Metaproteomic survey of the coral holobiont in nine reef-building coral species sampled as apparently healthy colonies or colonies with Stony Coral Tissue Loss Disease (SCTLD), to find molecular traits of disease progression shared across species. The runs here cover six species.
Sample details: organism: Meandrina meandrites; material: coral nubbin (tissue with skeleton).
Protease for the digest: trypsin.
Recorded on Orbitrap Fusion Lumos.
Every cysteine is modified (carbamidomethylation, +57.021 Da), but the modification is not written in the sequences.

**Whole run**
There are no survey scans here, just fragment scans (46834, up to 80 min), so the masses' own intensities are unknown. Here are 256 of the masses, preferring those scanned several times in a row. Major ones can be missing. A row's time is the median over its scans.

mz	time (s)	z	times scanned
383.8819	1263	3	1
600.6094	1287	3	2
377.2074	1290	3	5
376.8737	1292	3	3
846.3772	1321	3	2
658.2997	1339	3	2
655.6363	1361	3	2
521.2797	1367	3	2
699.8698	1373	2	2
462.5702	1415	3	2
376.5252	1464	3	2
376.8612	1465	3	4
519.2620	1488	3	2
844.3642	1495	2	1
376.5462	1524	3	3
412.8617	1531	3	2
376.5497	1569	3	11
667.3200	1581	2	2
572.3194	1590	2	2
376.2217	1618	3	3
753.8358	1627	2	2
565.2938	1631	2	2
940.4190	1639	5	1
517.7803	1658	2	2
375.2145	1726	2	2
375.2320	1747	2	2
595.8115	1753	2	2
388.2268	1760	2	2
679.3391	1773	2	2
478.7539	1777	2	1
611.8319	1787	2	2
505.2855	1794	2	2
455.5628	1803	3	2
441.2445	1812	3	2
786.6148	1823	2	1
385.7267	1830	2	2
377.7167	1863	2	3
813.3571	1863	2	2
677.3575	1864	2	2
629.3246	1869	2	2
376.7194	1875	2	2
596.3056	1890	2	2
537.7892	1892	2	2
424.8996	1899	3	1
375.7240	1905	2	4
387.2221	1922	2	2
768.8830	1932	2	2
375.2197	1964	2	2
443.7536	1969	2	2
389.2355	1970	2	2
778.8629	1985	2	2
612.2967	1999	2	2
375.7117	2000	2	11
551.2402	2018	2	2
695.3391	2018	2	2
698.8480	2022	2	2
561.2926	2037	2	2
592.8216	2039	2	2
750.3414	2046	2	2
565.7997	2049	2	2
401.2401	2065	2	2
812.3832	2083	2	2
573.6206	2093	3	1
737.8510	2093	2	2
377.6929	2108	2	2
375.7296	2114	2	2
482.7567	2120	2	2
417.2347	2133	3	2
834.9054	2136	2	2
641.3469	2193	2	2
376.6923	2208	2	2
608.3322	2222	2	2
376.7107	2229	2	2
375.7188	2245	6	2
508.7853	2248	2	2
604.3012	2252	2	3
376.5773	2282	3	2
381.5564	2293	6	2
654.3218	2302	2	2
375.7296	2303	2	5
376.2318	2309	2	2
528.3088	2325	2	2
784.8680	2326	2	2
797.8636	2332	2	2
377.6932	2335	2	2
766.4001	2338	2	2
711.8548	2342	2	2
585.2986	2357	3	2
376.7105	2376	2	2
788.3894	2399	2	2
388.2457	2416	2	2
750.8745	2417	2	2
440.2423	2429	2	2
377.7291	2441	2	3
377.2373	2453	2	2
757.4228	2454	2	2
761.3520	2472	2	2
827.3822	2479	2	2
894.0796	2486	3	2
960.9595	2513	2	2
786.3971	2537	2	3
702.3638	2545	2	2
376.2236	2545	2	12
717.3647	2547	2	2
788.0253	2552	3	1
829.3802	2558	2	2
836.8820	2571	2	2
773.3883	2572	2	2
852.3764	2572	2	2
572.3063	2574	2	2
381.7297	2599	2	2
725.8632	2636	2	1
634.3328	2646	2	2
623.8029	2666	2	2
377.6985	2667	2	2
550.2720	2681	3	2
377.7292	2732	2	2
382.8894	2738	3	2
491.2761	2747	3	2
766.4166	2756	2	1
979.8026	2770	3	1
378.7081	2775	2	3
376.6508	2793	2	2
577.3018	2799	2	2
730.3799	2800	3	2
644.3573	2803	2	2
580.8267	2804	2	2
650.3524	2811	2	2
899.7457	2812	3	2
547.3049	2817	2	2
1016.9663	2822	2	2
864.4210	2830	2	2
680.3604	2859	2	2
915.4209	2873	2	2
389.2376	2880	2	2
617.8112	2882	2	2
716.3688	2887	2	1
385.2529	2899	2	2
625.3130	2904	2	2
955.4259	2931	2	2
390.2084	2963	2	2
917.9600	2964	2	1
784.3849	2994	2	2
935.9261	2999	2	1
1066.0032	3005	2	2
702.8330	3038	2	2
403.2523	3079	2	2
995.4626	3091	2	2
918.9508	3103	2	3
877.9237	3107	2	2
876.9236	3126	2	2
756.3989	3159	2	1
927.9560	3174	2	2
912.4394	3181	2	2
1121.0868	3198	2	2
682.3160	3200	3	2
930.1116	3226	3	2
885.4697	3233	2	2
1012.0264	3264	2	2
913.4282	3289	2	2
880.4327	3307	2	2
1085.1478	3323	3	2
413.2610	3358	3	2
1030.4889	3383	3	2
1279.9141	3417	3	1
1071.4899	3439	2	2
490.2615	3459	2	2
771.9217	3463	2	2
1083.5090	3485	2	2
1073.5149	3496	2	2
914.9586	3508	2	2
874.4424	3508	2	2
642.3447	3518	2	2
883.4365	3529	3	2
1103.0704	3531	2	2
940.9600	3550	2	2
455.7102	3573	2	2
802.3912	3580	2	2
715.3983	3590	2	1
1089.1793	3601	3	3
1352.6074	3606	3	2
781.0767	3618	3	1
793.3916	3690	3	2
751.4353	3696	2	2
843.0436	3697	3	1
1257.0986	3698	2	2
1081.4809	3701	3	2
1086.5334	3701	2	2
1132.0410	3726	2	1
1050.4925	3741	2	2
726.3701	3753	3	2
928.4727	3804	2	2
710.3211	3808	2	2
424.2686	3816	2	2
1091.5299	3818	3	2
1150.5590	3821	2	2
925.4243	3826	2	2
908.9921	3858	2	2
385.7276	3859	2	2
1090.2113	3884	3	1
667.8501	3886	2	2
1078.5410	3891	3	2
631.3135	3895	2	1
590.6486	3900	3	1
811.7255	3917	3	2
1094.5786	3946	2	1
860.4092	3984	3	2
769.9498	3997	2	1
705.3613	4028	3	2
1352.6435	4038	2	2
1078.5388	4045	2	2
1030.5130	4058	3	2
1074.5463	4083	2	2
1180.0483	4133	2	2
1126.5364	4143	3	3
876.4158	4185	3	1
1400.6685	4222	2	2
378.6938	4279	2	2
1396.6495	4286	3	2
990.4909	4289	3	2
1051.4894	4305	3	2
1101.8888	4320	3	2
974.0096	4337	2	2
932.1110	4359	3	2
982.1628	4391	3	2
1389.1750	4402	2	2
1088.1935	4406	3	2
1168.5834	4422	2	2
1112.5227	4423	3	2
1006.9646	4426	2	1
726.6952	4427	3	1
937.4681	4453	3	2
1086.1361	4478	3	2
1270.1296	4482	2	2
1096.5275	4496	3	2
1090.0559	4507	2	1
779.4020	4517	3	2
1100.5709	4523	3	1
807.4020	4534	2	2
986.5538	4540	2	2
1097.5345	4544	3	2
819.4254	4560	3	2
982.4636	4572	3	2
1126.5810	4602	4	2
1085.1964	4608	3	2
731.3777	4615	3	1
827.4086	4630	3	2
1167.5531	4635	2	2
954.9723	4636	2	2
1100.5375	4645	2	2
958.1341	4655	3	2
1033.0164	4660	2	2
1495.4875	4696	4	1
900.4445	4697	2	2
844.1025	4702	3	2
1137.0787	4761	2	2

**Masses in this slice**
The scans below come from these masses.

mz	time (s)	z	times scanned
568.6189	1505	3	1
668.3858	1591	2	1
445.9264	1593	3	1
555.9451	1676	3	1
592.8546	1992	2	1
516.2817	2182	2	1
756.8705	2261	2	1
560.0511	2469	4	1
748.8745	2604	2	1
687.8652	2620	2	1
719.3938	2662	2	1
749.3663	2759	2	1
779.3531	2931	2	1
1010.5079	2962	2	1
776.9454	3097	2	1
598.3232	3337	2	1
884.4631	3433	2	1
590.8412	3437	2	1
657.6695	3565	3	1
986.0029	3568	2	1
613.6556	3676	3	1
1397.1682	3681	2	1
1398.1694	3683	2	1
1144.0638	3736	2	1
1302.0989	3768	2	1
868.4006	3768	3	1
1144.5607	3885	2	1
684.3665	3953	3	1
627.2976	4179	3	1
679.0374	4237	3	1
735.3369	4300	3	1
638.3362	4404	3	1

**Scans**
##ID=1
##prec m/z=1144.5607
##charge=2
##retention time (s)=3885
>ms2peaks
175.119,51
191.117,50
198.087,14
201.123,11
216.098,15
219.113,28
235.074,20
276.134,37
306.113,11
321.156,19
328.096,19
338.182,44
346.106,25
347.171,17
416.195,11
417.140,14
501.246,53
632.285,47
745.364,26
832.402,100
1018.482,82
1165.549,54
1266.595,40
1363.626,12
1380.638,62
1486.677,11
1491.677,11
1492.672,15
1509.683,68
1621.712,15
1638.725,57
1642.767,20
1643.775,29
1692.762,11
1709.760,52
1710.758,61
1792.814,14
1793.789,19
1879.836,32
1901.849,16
Peaks accounted for: 175.12 [y1]; 191.12 [a2]; 338.18 [y2]; 1643.78 [y13 iso1]; 219.11 [b2]; 1642.77 [y13]; 321.16 [y2-NH3]; 1486.68 [y11]; 416.20 [b4-H2O]
Best hit: FANTLVGVQQEMLEFN[Deamidated]QYR, probability 15%; else FANTLVGVQQEMLEFNQ[Deamidated]YR, probability 10%; else FANTLVGVQ[Deamidated]QEMLEFNQYR, probability 10%; else FANTLVGVQQ[Deamidated]EMLEFNQYR, probability 5%
Positional isomers that this scan does not fully resolve.

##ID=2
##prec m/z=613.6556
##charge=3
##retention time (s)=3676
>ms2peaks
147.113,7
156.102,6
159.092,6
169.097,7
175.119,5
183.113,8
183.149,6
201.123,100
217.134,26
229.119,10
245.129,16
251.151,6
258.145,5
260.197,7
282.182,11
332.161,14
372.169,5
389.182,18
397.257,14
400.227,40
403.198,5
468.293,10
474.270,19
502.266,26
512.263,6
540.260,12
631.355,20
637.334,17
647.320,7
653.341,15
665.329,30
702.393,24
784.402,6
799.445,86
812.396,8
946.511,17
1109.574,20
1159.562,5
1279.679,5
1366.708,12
Peaks accounted for: 201.12 [a2]; 799.45 [y7]; 400.23 [y7++]; 665.33 [int PFSGIY]; 217.13 [int PF-CO]; 502.27 [int PFSGI]; 702.39 [y6]; 1109.57 [y9]; 631.36 [y5]; 389.18 [int PFSG]; 946.51 [y8]; 245.13 [int PF]; 653.34 [int PAYAHL]; 332.16 [int PFS]; 397.26 [y3]; 540.26 [int PAYAH]; 1366.71 [y12]; 229.12 [b2]; 468.29 [y4]; 169.10 [int PA]; 147.11 [y1]; 260.20 [y2]; 251.15 [int HL]; 372.17 [int YAH]; 1279.68 [y11]; 258.15 [int SGI]; 403.20 [int PAYA]
Best hit: DIPFSGIYFPAYAHLK, probability 99%

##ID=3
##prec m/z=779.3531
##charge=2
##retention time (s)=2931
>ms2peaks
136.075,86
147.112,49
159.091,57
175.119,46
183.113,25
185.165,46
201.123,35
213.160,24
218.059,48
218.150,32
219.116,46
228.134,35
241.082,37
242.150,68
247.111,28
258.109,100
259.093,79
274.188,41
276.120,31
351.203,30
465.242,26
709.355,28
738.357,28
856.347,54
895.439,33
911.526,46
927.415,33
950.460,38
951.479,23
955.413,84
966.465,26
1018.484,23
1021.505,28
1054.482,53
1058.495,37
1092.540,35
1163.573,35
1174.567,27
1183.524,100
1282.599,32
Peaks accounted for: 1183.52 [b10]; 258.11 [y2-H2O]; 955.41 [b8]; 259.09 [y2-NH3]; 159.09 [imm W]; 856.35 [b7]; 1054.48 [b9]; 218.06 [b2]; 927.42 [a8]; 1282.60 [b11]; 276.12 [y2]
Best hit: GCWDSIHVVEVQE, probability 99%

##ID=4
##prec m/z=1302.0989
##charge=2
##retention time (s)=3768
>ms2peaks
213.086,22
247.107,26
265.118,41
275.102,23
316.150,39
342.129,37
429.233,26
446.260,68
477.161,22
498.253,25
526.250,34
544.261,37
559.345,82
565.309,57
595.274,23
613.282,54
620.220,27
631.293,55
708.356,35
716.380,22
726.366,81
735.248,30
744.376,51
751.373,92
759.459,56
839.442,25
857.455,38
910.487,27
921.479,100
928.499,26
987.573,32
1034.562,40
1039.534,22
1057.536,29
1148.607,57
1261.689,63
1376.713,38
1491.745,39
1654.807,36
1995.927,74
Peaks accounted for: 921.48 [y9]; 751.37 [y7]; 1995.93 [y18]; 1261.69 [y12]; 1148.61 [y11]; 565.31 [y5]; 265.12 [a2]; 1034.56 [y10]; 316.15 [int SDL]; 1491.75 [y14]; 1376.71 [y13]; 342.13 [int PDE]; 1654.81 [y15]; 735.25 [int PDEYDD]; 620.22 [int PDEYD]; 275.10 [b2-H2O]; 477.16 [b4-H2O]
Best hit: EYSDLPDEYDDLNLGIGEGVAYR, probability 90%

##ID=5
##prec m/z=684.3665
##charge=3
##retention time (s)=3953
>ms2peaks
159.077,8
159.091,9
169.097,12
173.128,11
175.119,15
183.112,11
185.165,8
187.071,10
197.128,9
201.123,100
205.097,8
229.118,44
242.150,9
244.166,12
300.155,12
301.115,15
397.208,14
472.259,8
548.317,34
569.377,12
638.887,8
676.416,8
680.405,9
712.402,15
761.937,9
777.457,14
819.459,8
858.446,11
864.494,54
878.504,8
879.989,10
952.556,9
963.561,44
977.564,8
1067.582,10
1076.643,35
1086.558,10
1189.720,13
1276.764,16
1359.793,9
Peaks accounted for: 201.12 [a2]; 864.49 [y7]; 963.56 [y8]; 229.12 [b2]; 1076.64 [y9]; 548.32 [y4]; 1276.76 [y11]; 301.12 [int AND]; 712.40 [y12++]; 175.12 [y1]; 777.46 [y6]; 1189.72 [y10]; 300.16 [b3]; 1359.79 [y12-CH4SO]; 761.94 [y13++]; 680.41 [y12-CH4SO++]; 819.46 [y14++]; 676.42 [y5]; 638.89 [y11++]
Best hit: DLANDVM[Oxidation]SLLVSTKPYIR, probability 99%

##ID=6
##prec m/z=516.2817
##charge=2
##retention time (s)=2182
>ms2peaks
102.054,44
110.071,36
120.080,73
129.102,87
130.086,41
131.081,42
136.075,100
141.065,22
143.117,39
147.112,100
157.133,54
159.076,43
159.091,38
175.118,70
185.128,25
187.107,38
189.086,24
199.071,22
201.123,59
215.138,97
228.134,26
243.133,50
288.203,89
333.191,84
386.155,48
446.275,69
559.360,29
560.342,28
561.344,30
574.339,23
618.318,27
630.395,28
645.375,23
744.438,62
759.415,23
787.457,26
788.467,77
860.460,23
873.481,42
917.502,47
Peaks accounted for: 147.11 [y1]; 129.10 [y1-H2O]; 333.19 [y2]; 446.28 [y3]; 744.44 [y6]; 102.05 [imm E]; 159.08 [b2]; 873.48 [y7]; 131.08 [a2]; 130.09 [y1-NH3]; 159.09 [imm W]; 559.36 [y4]; 630.40 [y5]; 141.07 [b2-H2O]
Best hit: ASENAILWK, probability 99%

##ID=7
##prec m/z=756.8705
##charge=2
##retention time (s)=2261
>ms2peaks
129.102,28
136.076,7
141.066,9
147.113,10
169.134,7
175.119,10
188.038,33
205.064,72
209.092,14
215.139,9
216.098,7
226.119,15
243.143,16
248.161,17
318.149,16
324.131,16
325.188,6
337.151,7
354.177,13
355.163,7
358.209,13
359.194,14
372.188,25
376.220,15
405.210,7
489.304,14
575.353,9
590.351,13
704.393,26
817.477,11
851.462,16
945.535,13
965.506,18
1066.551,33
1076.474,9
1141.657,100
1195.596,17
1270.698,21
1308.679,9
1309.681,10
Peaks accounted for: 205.06 [b2]; 1066.55 [y9]; 129.10 [y1-H2O]; 704.39 [y6]; 965.51 [y8]; 248.16 [y2]; 1195.60 [y10]; 851.46 [y7]; 318.15 [b3]; 376.22 [y3]; 359.19 [y3-NH3]; 489.30 [y4]; 358.21 [y3-H2O]; 590.35 [y5]; 147.11 [y1]; 1309.68 [y11 iso1]; 1308.68 [y11]; 141.07 [b2-CH4SO]; 215.14 [int TL]; 216.10 [int TN]
Best hit: GM[Oxidation]LETNFNTLQTK, probability 99%

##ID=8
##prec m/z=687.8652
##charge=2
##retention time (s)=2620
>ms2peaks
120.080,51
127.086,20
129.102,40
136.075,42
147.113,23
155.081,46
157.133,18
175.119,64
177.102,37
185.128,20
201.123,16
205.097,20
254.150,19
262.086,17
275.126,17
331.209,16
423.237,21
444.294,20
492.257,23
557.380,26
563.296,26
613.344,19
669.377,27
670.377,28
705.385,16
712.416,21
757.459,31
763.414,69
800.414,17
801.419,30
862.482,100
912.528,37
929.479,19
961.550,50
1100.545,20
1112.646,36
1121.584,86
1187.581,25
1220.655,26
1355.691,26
Peaks accounted for: 862.48 [y8]; 1121.58 [y10]; 763.41 [y7]; 175.12 [y1]; 961.55 [y9]; 155.08 [b2]; 136.08 [imm Y]; 1220.66 [y11]; 563.30 [y5]; 492.26 [y4]; 423.24 [y8-NH3++]; 185.13 [int IA]; 127.09 [a2]; 254.15 [b3]; 157.13 [int IA-CO]; 201.12 [int SI]
Best hit: GPVCVVSIAGPYR, probability 99%

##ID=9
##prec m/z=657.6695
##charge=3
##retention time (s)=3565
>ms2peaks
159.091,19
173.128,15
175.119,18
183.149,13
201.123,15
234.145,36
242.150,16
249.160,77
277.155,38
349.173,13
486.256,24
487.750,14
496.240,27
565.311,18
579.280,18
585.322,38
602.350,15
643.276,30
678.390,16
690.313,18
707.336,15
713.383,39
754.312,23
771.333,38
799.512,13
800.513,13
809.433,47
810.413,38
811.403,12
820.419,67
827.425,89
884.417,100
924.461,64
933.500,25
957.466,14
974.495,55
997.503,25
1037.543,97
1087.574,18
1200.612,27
Peaks accounted for: 884.42 [y7]; 827.43 [b7]; 820.42 [y7-CH4SO]; 974.50 [b8]; 713.38 [b6]; 585.32 [b5]; 771.33 [y6]; 234.15 [y2]; 643.28 [y5]; 496.24 [y4]; 997.50 [y8]; 933.50 [y8-CH4SO]; 486.26 [b4]; 754.31 [y6-NH3]; 579.28 [y5-CH4SO]; 1087.57 [b9]; 242.15 [int LQ]; 707.34 [y6-CH4SO]; 487.75 [b8++]; 957.47 [b8-NH3]; 349.17 [y3]
Best hit: KLEDVQNFILQM[Oxidation]FDSK, probability 99%

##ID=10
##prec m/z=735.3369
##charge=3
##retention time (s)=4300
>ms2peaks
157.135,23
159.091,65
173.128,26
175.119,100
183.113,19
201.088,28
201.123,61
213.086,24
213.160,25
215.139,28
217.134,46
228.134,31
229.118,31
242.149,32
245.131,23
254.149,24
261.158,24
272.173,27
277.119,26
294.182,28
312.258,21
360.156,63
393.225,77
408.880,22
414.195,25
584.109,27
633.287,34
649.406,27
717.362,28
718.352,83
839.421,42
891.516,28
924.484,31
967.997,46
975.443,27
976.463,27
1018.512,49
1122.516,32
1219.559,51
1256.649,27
Peaks accounted for: 159.09 [imm W]; 360.16 [b3]; 1219.56 [y11]; 217.13 [a2]; 633.29 [y6]; 1122.52 [y10]; 975.44 [y9]; 245.13 [b2]
Best hit: MLDMFDVMPFDNIDGGAWK picked at isotope +2, probability 85%

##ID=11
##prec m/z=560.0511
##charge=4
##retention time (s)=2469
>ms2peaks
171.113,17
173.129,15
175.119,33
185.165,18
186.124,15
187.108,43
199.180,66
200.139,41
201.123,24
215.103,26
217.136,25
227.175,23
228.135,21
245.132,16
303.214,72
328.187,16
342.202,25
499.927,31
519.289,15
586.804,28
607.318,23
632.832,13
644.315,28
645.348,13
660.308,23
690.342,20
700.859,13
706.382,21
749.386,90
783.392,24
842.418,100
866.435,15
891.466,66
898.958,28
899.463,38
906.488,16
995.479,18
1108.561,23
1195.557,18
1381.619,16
Peaks accounted for: 842.42 [y15++]; 749.39 [y13++]; 303.21 [y2]; 199.18 [a2]; 187.11 [int N[Deamidated]V-CO]; 899.46 [y16++ iso1]; 175.12 [y1]; 499.93 [y13+++]; 586.80 [y10++]; 898.96 [y16++]; 644.32 [y11++]; 215.10 [int N[Deamidated]V]; 342.20 [b3]; 227.18 [b2]; 171.11 [int IG]; 328.19 [int IN[Deamidated]V]; 245.13 [y6+++]; 519.29 [y4]; 700.86 [y12++]
Best hit: IIN[Deamidated]VIGEPIDERGPVDTDKR, probability 98%

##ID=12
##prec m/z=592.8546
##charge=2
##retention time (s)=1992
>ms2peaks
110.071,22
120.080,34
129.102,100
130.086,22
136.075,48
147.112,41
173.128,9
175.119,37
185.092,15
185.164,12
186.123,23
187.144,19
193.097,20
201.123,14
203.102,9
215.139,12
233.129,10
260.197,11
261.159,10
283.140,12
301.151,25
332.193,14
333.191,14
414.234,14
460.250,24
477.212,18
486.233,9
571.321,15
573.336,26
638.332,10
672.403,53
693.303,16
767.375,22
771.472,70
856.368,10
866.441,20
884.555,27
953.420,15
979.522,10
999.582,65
Peaks accounted for: 771.47 [y7]; 999.58 [y9]; 672.40 [y6]; 175.12 [y1]; 884.56 [y8]; 573.34 [y5]; 301.15 [b3]; 460.25 [y4]; 186.12 [b2]; 414.23 [b4]; 283.14 [b3-H2O]
Best hit: GKN[Deamidated]IVVLGVER, probability 99%

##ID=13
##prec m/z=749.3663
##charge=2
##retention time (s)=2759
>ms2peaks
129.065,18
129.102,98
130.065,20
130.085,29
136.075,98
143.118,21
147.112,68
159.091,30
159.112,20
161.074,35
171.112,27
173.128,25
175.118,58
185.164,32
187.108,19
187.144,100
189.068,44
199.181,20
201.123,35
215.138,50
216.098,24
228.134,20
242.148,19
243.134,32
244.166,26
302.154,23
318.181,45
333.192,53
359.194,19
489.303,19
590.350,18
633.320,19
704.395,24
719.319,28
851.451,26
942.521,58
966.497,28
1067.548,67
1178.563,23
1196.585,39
Compared with scan 7, the neutral mass is about 15.01 Da lighter. The peaks in common include scan 7's y1, y4, y5, y6 and y7.
Peaks accounted for: 129.10 [y1-H2O]; 147.11 [y1]; 1067.55 [y9]; 189.07 [b2]; 1196.59 [y10]; 161.07 [a2]; 130.09 [y1-NH3]; 966.50 [y8]; 851.45 [y7]; 704.40 [y6]; 1178.56 [y10-H2O]; 302.15 [b3]; 489.30 [y4]; 359.19 [y3-NH3]; 590.35 [y5]
Best hit: GMLETN[Deamidated]FNTLQTK, probability 98%

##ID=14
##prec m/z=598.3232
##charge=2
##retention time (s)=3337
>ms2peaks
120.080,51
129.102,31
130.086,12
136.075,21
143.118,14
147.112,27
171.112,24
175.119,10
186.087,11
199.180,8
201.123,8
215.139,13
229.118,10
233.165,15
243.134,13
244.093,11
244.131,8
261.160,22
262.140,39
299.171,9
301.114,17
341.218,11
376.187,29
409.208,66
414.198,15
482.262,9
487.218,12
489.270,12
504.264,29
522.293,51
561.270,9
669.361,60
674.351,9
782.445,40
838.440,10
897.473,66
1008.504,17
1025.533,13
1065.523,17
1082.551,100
Peaks accounted for: 1082.55 [y9]; 897.47 [y7]; 409.21 [y3]; 669.36 [y5]; 522.29 [y4]; 120.08 [imm F]; 782.45 [y6]; 262.14 [y2]; 129.10 [y1-H2O]; 504.26 [y8-H2O++]; 376.19 [int DLF]; 147.11 [y1]; 171.11 [b2]; 261.16 [int LF]; 1008.50 [y8-NH3]; 301.11 [int GQD]; 1065.52 [y9-NH3]; 233.17 [int LF-CO]; 414.20 [b4]; 143.12 [a2]; 1025.53 [y8]; 130.09 [y1-NH3]; 489.27 [int DLFL]; 244.09 [int QD]; 186.09 [int GQ]; 229.12 [int DL]; 299.17 [b3]; 674.35 [b6]; 201.12 [int DL-CO]; 244.13 [y2-H2O]
Best hit: LGQDLFLFN[Deamidated]K, probability 98%

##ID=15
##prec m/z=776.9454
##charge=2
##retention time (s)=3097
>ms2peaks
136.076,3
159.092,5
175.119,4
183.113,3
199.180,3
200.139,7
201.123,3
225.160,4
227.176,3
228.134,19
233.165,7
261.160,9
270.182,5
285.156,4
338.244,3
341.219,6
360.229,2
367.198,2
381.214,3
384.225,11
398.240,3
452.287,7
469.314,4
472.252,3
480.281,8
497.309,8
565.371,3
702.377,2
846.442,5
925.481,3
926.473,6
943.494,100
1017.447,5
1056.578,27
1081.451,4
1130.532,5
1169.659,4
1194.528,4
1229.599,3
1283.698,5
Peaks accounted for: -
Best hit: no reliable match

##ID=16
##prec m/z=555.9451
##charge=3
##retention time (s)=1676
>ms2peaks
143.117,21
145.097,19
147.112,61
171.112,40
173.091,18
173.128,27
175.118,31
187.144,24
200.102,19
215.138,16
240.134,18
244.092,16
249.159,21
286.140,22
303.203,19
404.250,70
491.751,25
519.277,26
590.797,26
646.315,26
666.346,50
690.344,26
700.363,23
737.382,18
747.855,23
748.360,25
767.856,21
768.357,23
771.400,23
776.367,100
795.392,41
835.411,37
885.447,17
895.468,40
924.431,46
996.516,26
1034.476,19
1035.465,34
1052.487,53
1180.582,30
Peaks accounted for: -
Best hit: unassigned

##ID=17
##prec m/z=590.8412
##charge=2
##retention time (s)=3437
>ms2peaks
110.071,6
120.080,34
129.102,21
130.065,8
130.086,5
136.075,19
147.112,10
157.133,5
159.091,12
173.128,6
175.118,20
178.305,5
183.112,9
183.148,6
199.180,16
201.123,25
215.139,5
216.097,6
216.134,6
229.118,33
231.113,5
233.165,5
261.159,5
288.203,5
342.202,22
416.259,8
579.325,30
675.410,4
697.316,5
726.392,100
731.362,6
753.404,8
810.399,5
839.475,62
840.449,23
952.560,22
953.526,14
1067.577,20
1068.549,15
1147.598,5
Peaks accounted for: 726.39 [y5]; 839.48 [y6]; 120.08 [imm F]; 229.12 [b2]; 579.33 [y4]; 201.12 [a2]; 952.56 [y7]; 342.20 [b3]; 175.12 [y1]; 1067.58 [y8]; 136.08 [imm Y]; 416.26 [y3]; 288.20 [y2]; 261.16 [int IF]; 233.17 [int IF-CO]
Best hit: LDIIFYQIR, probability 99%

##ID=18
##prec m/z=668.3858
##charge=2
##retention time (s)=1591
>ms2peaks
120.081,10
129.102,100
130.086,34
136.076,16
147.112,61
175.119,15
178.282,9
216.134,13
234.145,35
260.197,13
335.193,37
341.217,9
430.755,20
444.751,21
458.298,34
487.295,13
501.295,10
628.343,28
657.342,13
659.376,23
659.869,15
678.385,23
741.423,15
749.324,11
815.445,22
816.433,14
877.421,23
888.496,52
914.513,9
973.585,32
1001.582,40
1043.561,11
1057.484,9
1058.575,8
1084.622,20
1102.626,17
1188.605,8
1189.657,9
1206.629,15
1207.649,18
Peaks accounted for: 129.10 [y1-H2O]; 147.11 [y1]; 888.50 [b7]; 1001.58 [b8]; 335.19 [y3]; 234.15 [y2]; 130.09 [y1-NH3]; 973.59 [a8]; 628.34 [b5]; 659.38 [p-H2O++]; 444.75 [b7++]; 1084.62 [b9-H2O]; 1102.63 [b9]; 659.87 [p-NH3++]; 741.42 [b6]; 216.13 [y2-H2O]; 120.08 [imm F]; 501.30 [b8++]; 1189.66 [b10]
Best hit: VKREDIFITSK, probability 50%; else VKREDLFITSK, probability 50%
These differ only by I and L, which have the same mass.

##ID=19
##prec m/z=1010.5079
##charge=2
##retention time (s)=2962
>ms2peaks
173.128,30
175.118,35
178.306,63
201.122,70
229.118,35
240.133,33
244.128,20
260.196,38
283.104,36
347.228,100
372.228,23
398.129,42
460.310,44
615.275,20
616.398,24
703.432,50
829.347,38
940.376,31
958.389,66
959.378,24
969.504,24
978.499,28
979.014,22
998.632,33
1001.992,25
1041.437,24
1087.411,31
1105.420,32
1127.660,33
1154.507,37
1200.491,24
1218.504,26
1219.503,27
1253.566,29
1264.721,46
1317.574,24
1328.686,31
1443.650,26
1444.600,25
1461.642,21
Peaks accounted for: 347.23 [y3]; 201.12 [int IS]; 958.39 [b8]; 703.43 [y7]; 1264.72 [y12-CH4SO]; 460.31 [y4]; 398.13 [b4-H2O]; 829.35 [b7]; 260.20 [y2]; 1154.51 [b10-CH4SO]; 283.10 [b3-H2O]; 229.12 [int DL]; 1127.66 [y11-CH4SO]; 1105.42 [b9]; 1087.41 [b9-H2O]; 940.38 [b8-H2O]; 173.13 [int IS-CO]; 978.50 [p-CH4SO++]; 1219.50 [b10 iso1]; 1218.50 [b10]; 1001.99 [p-NH3++]; 1444.60 [b13-NH3]; 616.40 [y6]; 1317.57 [b11]; 1200.49 [b10-H2O]; 1461.64 [b13]; 244.13 [int VSG]
Best hit: EGNDLYHEM[Oxidation]IVSGVISLK, probability 99%

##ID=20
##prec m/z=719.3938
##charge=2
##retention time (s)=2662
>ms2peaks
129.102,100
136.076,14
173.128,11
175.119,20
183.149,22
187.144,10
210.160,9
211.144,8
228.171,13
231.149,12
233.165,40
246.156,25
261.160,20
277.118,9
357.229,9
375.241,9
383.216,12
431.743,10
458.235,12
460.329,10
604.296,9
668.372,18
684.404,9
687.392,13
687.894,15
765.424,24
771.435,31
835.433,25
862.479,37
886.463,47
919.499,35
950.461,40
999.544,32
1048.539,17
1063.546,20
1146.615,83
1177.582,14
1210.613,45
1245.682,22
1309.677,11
Peaks accounted for: 1146.62 [y10-CH4SO]; 886.46 [y8-CH4SO]; 1210.61 [y10]; 950.46 [y8]; 999.54 [y9-CH4SO]; 771.44 [y7-CH4SO]; 835.43 [y7]; 1245.68 [y11-CH4SO]; 175.12 [y1]; 1063.55 [y9]; 687.89 [p-CH4SO++ iso1]; 228.17 [b2]; 687.39 [p-CH4SO++]; 1309.68 [y11]; 357.23 [b3-H2O]; 375.24 [b3]; 684.40 [y6-CH4SO]; 210.16 [b2-H2O]; 211.14 [b2-NH3]
Best hit: KVFIDSAIEM[Oxidation]LR, probability 99%

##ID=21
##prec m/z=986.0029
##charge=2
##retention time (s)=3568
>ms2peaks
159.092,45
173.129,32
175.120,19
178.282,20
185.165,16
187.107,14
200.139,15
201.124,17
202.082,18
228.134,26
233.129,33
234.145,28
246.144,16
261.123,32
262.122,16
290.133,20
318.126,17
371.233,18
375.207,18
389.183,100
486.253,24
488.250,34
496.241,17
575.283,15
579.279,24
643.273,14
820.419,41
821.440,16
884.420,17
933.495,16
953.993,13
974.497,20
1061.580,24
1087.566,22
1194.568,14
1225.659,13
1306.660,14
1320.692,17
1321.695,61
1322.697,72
The same neutral mass as scan 9, in a different charge state and at about the same time. Shared peaks include that scan's b4, b8, b9, y2, y4, y5 and y7.
Peaks accounted for: 820.42 [y7-CH4SO]; 234.15 [y2]; 579.28 [y5-CH4SO]; 486.25 [b4]; 1087.57 [b9]; 974.50 [b8]; 371.23 [b3]; 496.24 [y4]; 884.42 [y7]; 643.27 [y5]
Best hit: KLEDVQNFILQM[Oxidation]FDSK, probability 90%

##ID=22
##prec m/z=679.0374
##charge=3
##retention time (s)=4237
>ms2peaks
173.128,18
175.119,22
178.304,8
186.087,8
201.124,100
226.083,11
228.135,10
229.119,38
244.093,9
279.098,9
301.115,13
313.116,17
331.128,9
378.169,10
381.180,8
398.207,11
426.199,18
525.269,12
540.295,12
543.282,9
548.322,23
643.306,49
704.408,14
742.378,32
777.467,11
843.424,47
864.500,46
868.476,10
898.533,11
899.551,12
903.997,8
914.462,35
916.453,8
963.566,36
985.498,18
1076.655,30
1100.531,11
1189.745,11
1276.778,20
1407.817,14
Against scan 5, this peptide measures about 15.99 Da lighter. Recurring here: scan 5's y1, y4, y6, y7, y8, y9, y10 and y11. Shifted by that mass, divided by the ion's charge: that scan's y12++ to 704.41.
Peaks accounted for: 201.12 [a2]; 864.50 [y7]; 229.12 [b2]; 963.57 [y8]; 1076.66 [y9]; 548.32 [y4]; 175.12 [y1]; 1276.78 [y11]; 704.41 [y12++]; 1407.82 [y12]; 301.12 [int AND]; 777.47 [y6]; 1189.75 [y10]; 868.48 [y15++]; 904.00 [y16++]; 186.09 [int AN]
Best hit: DLANDVMSLLVSTKPYIR, probability 99%

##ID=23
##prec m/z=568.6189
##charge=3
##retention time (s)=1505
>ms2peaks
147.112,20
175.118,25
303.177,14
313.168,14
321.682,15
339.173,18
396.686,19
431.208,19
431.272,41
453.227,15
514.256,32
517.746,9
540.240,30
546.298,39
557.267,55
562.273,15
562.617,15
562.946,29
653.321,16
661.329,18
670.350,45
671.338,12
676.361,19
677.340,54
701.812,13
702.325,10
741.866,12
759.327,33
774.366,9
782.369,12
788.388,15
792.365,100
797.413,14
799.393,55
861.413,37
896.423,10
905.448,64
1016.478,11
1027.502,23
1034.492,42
Peaks accounted for: -
Best hit: none found

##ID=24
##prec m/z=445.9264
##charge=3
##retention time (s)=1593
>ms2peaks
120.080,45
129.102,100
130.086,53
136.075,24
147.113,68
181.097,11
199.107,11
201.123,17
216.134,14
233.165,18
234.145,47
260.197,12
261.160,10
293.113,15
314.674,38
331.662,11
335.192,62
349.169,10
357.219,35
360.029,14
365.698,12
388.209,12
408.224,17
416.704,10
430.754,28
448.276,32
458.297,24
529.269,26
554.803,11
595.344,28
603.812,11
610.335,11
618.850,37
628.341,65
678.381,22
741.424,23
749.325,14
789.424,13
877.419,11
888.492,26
Peaks accounted for: 129.10 [y1-H2O]; 147.11 [y1]; 628.34 [b5]; 335.19 [y3]; 130.09 [y1-NH3]; 234.15 [y2]; 120.08 [imm F]; 314.67 [b5++]; 618.85 [y10++]; 448.28 [y4]; 595.34 [y5]; 888.49 [b7]; 529.27 [int KRED]; 741.42 [b6]; 233.17 [int IF-CO]; 216.13 [y2-H2O]; 554.80 [y9++]; 610.34 [b5-H2O]; 261.16 [int IF]
Best hit: VKREDIFITSK, probability 50%; else VKREDLFITSK, probability 50%
These differ only by I and L, which have the same mass.

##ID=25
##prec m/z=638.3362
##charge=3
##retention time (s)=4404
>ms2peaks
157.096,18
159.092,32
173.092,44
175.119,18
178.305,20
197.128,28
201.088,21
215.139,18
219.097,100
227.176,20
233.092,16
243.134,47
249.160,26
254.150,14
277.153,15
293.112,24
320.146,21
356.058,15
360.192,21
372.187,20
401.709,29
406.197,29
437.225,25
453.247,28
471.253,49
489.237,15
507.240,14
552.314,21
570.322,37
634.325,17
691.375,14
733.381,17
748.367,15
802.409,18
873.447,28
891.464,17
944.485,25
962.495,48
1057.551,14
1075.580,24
Peaks accounted for: 219.10 [y2]; 471.25 [b6]; 962.50 [b11]; 243.13 [int LE]; 173.09 [int AT]; 570.32 [b7]; 406.20 [int LEY]; 197.13 [int LT-H2O]; 453.25 [b6-H2O]; 873.45 [b10-H2O]; 249.16 [int YL-CO]; 944.49 [b11-H2O]; 1075.58 [b12]; 293.11 [int EY]; 201.09 [y2-H2O]; 552.31 [b7-H2O]; 320.15 [y3]; 227.18 [int IL]; 802.41 [b9-H2O]; 215.14 [int LT]; 157.10 [b2]; 891.46 [b10]; 733.38 [b8]; 277.15 [int YL]; 1057.55 [b12-H2O]; 507.24 [int EYLT]
Best hit: VGATAAVYSAAILEYLTAE, probability 99%

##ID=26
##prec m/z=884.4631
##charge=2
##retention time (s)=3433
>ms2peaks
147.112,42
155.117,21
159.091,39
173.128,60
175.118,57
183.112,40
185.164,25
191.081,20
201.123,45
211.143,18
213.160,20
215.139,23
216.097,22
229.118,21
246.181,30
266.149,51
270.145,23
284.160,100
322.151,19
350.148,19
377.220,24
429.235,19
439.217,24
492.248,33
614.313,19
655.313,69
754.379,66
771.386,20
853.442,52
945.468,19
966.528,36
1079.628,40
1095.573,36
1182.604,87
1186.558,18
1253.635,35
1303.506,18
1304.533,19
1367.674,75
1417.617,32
Peaks accounted for: 284.16 [b3-H2O]; 1182.60 [y10]; 1367.67 [y12]; 655.31 [y5]; 754.38 [y6]; 173.13 [a2]; 853.44 [y7]; 201.12 [b2]; 147.11 [y1]; 183.11 [b2-H2O]; 1095.57 [y9]; 966.53 [y8]; 1253.64 [y11]; 492.25 [y4]; 246.18 [y2]; 185.16 [int LV-CO]; 377.22 [y3]; 213.16 [int LV]; 429.24 [int SELV]
Best hit: LSTVNASELVVYDMVK, probability 99%

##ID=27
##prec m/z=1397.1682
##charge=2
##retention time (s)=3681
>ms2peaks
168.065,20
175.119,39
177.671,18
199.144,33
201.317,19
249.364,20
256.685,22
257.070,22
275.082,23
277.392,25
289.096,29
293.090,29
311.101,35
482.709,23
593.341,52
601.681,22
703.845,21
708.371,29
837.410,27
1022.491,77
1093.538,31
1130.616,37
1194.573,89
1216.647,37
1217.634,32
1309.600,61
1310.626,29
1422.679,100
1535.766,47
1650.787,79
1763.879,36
Peaks accounted for: 1422.68 [y13]; 1194.57 [y11]; 1650.79 [y15]; 1022.49 [y9]; 1309.60 [y12]; 593.34 [y5]; 1535.77 [y14]; 175.12 [y1]; 1763.88 [y16]; 199.14 [b2]; 1093.54 [y10]; 289.10 [int CQ]; 708.37 [y6]; 837.41 [y7]
Best hit: VVLDGEECQIDILDTAGQEDYAAIR, probability 99%

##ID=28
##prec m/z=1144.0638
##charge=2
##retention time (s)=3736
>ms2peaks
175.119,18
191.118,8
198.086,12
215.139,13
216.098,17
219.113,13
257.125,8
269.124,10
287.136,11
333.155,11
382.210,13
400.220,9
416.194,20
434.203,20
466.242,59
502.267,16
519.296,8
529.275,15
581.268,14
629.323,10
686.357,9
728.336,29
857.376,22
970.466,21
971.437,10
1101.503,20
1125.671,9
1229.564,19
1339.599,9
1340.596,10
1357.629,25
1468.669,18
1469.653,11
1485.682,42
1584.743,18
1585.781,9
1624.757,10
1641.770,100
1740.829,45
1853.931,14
Peaks accounted for: 1641.77 [y13]; 466.24 [y3]; 1740.83 [y14]; 1485.68 [y11]; 1357.63 [y10]; 434.20 [b4]; 416.19 [b4-H2O]; 1229.56 [y9]; 1584.74 [y12]; 175.12 [y1]; 1468.67 [y11-NH3]; 216.10 [int NT]; 529.28 [b5-H2O]; 1853.93 [y15]; 219.11 [b2]; 215.14 [int TL]; 198.09 [int NT-H2O]; 333.16 [b3]; 287.14 [int ANT]; 1624.76 [y13-NH3]; 1340.60 [y10-NH3]; 629.32 [b6-NH3]; 269.12 [int ANT-H2O]; 400.22 [int ANTL]; 1339.60 [y10-H2O]; 686.36 [b7-NH3]; 257.13 [int QQ]; 191.12 [a2]
Best hit: FANTLVGVQQEMLEFNQYR, probability 99%

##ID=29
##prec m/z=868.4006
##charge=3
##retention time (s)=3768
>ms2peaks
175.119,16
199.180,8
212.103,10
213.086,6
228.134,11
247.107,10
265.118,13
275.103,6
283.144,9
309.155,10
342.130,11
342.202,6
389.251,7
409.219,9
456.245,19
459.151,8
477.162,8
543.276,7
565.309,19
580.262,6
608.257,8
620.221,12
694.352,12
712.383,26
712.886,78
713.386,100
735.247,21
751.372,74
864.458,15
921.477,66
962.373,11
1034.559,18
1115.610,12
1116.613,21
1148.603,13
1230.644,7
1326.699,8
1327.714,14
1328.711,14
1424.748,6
The same neutral mass as scan 4, in a different charge state and at about the same time. Shared peaks include that scan's y5, y7, y9, y10 and y11.
Peaks accounted for: 751.37 [y7]; 921.48 [y9]; 735.25 [int PDEYDD]; 565.31 [y5]; 456.25 [int DLNL]; 1034.56 [y10]; 175.12 [y1]; 864.46 [y8]; 265.12 [a2]; 1148.60 [y11]; 694.35 [y6]; 620.22 [int PDEYD]; 342.13 [int PDE]; 228.13 [int GIG]; 409.22 [y3]; 608.26 [b5]; 477.16 [b4-H2O]; 275.10 [b2-H2O]; 580.26 [a5]
Best hit: EYSDLPDEYDDLNLGIGEGVAYR, probability 90%

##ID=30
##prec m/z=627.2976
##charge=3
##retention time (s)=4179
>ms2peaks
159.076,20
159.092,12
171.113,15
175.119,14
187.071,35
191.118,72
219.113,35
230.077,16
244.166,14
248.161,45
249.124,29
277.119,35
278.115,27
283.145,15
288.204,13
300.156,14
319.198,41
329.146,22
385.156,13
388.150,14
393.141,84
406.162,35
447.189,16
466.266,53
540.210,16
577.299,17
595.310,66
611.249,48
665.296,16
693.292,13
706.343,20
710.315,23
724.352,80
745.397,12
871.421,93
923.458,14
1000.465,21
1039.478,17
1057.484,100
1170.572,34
Peaks accounted for: 1057.48 [y9]; 871.42 [y7]; 393.14 [int YND]; 724.35 [y6]; 191.12 [a2]; 595.31 [y5]; 466.27 [y4]; 611.25 [b5]; 248.16 [y2]; 319.20 [y3]; 219.11 [b2]; 187.07 [int GE]; 406.16 [int EFE]; 277.12 [int EF]; 1170.57 [y10]; 249.12 [int EF-CO]; 278.12 [int YN]; 710.32 [b6]; 329.15 [int NDV]; 1000.47 [y8]; 706.34 [y6-H2O]; 159.08 [int GE-CO]; 577.30 [y5-H2O]; 1039.48 [y9-H2O]; 540.21 [int FYND]; 230.08 [int ND]; 171.11 [int LG]; 300.16 [int LGE]; 388.15 [int EFE-H2O]; 693.29 [b6-NH3]
Best hit: AFYNDVLGEFEEFATK, probability 99%

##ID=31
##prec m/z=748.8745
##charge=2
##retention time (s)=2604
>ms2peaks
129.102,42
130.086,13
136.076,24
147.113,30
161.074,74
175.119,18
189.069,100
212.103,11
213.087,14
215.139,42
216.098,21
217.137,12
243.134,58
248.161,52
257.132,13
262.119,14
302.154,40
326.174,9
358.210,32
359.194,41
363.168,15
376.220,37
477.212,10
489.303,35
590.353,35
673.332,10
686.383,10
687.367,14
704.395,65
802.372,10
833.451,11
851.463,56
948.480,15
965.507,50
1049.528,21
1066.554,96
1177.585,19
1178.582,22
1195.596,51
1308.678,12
Relative to scan 13, the neutral mass is about 0.98 Da lighter. The peaks in common include that scan's b2, b3, y1, y4, y5, y6 and y7. Moved by the same mass: scan 13's y8 to 965.51, y9 to 1066.55, y10 to 1195.60.
Peaks accounted for: 189.07 [b2]; 1066.55 [y9]; 161.07 [a2]; 704.40 [y6]; 243.13 [int LE]; 851.46 [y7]; 248.16 [y2]; 1195.60 [y10]; 965.51 [y8]; 215.14 [int TL]; 129.10 [y1-H2O]; 359.19 [y3-NH3]; 302.15 [b3]; 376.22 [y3]; 489.30 [y4]; 590.35 [y5]; 358.21 [y3-H2O]; 147.11 [y1]; 1178.58 [y10-H2O iso1]; 216.10 [int TN]; 1049.53 [y9-NH3]; 1177.59 [y10-H2O]; 948.48 [y8-NH3]; 363.17 [int TNF]; 262.12 [int NF]; 687.37 [y6-NH3]; 130.09 [y1-NH3]; 1308.68 [y11]; 833.45 [y7-H2O]; 477.21 [int TNFN]; 686.38 [y6-H2O]
Best hit: GMLETNFNTLQTK, probability 99%

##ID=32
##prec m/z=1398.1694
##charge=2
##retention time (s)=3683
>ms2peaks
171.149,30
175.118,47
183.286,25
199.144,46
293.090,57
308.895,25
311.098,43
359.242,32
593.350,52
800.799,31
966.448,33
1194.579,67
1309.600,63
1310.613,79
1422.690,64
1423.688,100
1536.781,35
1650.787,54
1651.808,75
Peaks accounted for: 1423.69 [y13 iso1]; 1310.61 [y12 iso1]; 1194.58 [y11]; 1422.69 [y13]; 1309.60 [y12]; 1650.79 [y15]; 593.35 [y5]; 175.12 [y1]; 199.14 [b2]; 359.24 [y3]; 171.15 [a2]
Best hit: VVLDGEECQIDILDTAGQEDYAAIR picked at isotope +2, probability 90%

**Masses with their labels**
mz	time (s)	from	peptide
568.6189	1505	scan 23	unknown
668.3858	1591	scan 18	VKREDIFITSK (I or L uncertain)
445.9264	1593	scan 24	VKREDIFITSK (I or L uncertain)
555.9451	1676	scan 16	unknown
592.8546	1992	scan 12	GKN[Deamidated]IVVLGVER
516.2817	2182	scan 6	ASENAILWK
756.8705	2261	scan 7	GM[Oxidation]LETNFNTLQTK
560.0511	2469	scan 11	IIN[Deamidated]VIGEPIDERGPVDTDKR
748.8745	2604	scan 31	GMLETNFNTLQTK
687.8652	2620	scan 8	GPVCVVSIAGPYR
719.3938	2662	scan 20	KVFIDSAIEM[Oxidation]LR
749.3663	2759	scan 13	GMLETN[Deamidated]FNTLQTK
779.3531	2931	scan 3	GCWDSIHVVEVQE
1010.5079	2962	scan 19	EGNDLYHEM[Oxidation]IVSGVISLK
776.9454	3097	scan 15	unknown
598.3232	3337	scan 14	LGQDLFLFN[Deamidated]K
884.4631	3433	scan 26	LSTVNASELVVYDMVK
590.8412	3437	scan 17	LDIIFYQIR
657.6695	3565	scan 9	KLEDVQNFILQM[Oxidation]FDSK
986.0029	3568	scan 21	KLEDVQNFILQM[Oxidation]FDSK
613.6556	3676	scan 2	DIPFSGIYFPAYAHLK
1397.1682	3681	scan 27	VVLDGEECQIDILDTAGQEDYAAIR
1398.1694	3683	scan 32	VVLDGEECQIDILDTAGQEDYAAIR picked at isotope +2
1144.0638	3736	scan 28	FANTLVGVQQEMLEFNQYR
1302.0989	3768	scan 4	EYSDLPDEYDDLNLGIGEGVAYR
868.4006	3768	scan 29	EYSDLPDEYDDLNLGIGEGVAYR
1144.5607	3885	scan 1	FANTLVGVQQEMLEFN[Deamidated]QYR (only a guess)
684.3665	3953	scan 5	DLANDVM[Oxidation]SLLVSTKPYIR
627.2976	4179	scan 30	AFYNDVLGEFEEFATK
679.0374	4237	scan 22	DLANDVMSLLVSTKPYIR
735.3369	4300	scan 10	MLDMFDVMPFDNIDGGAWK picked at isotope +2
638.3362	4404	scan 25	VGATAAVYSAAILEYLTAE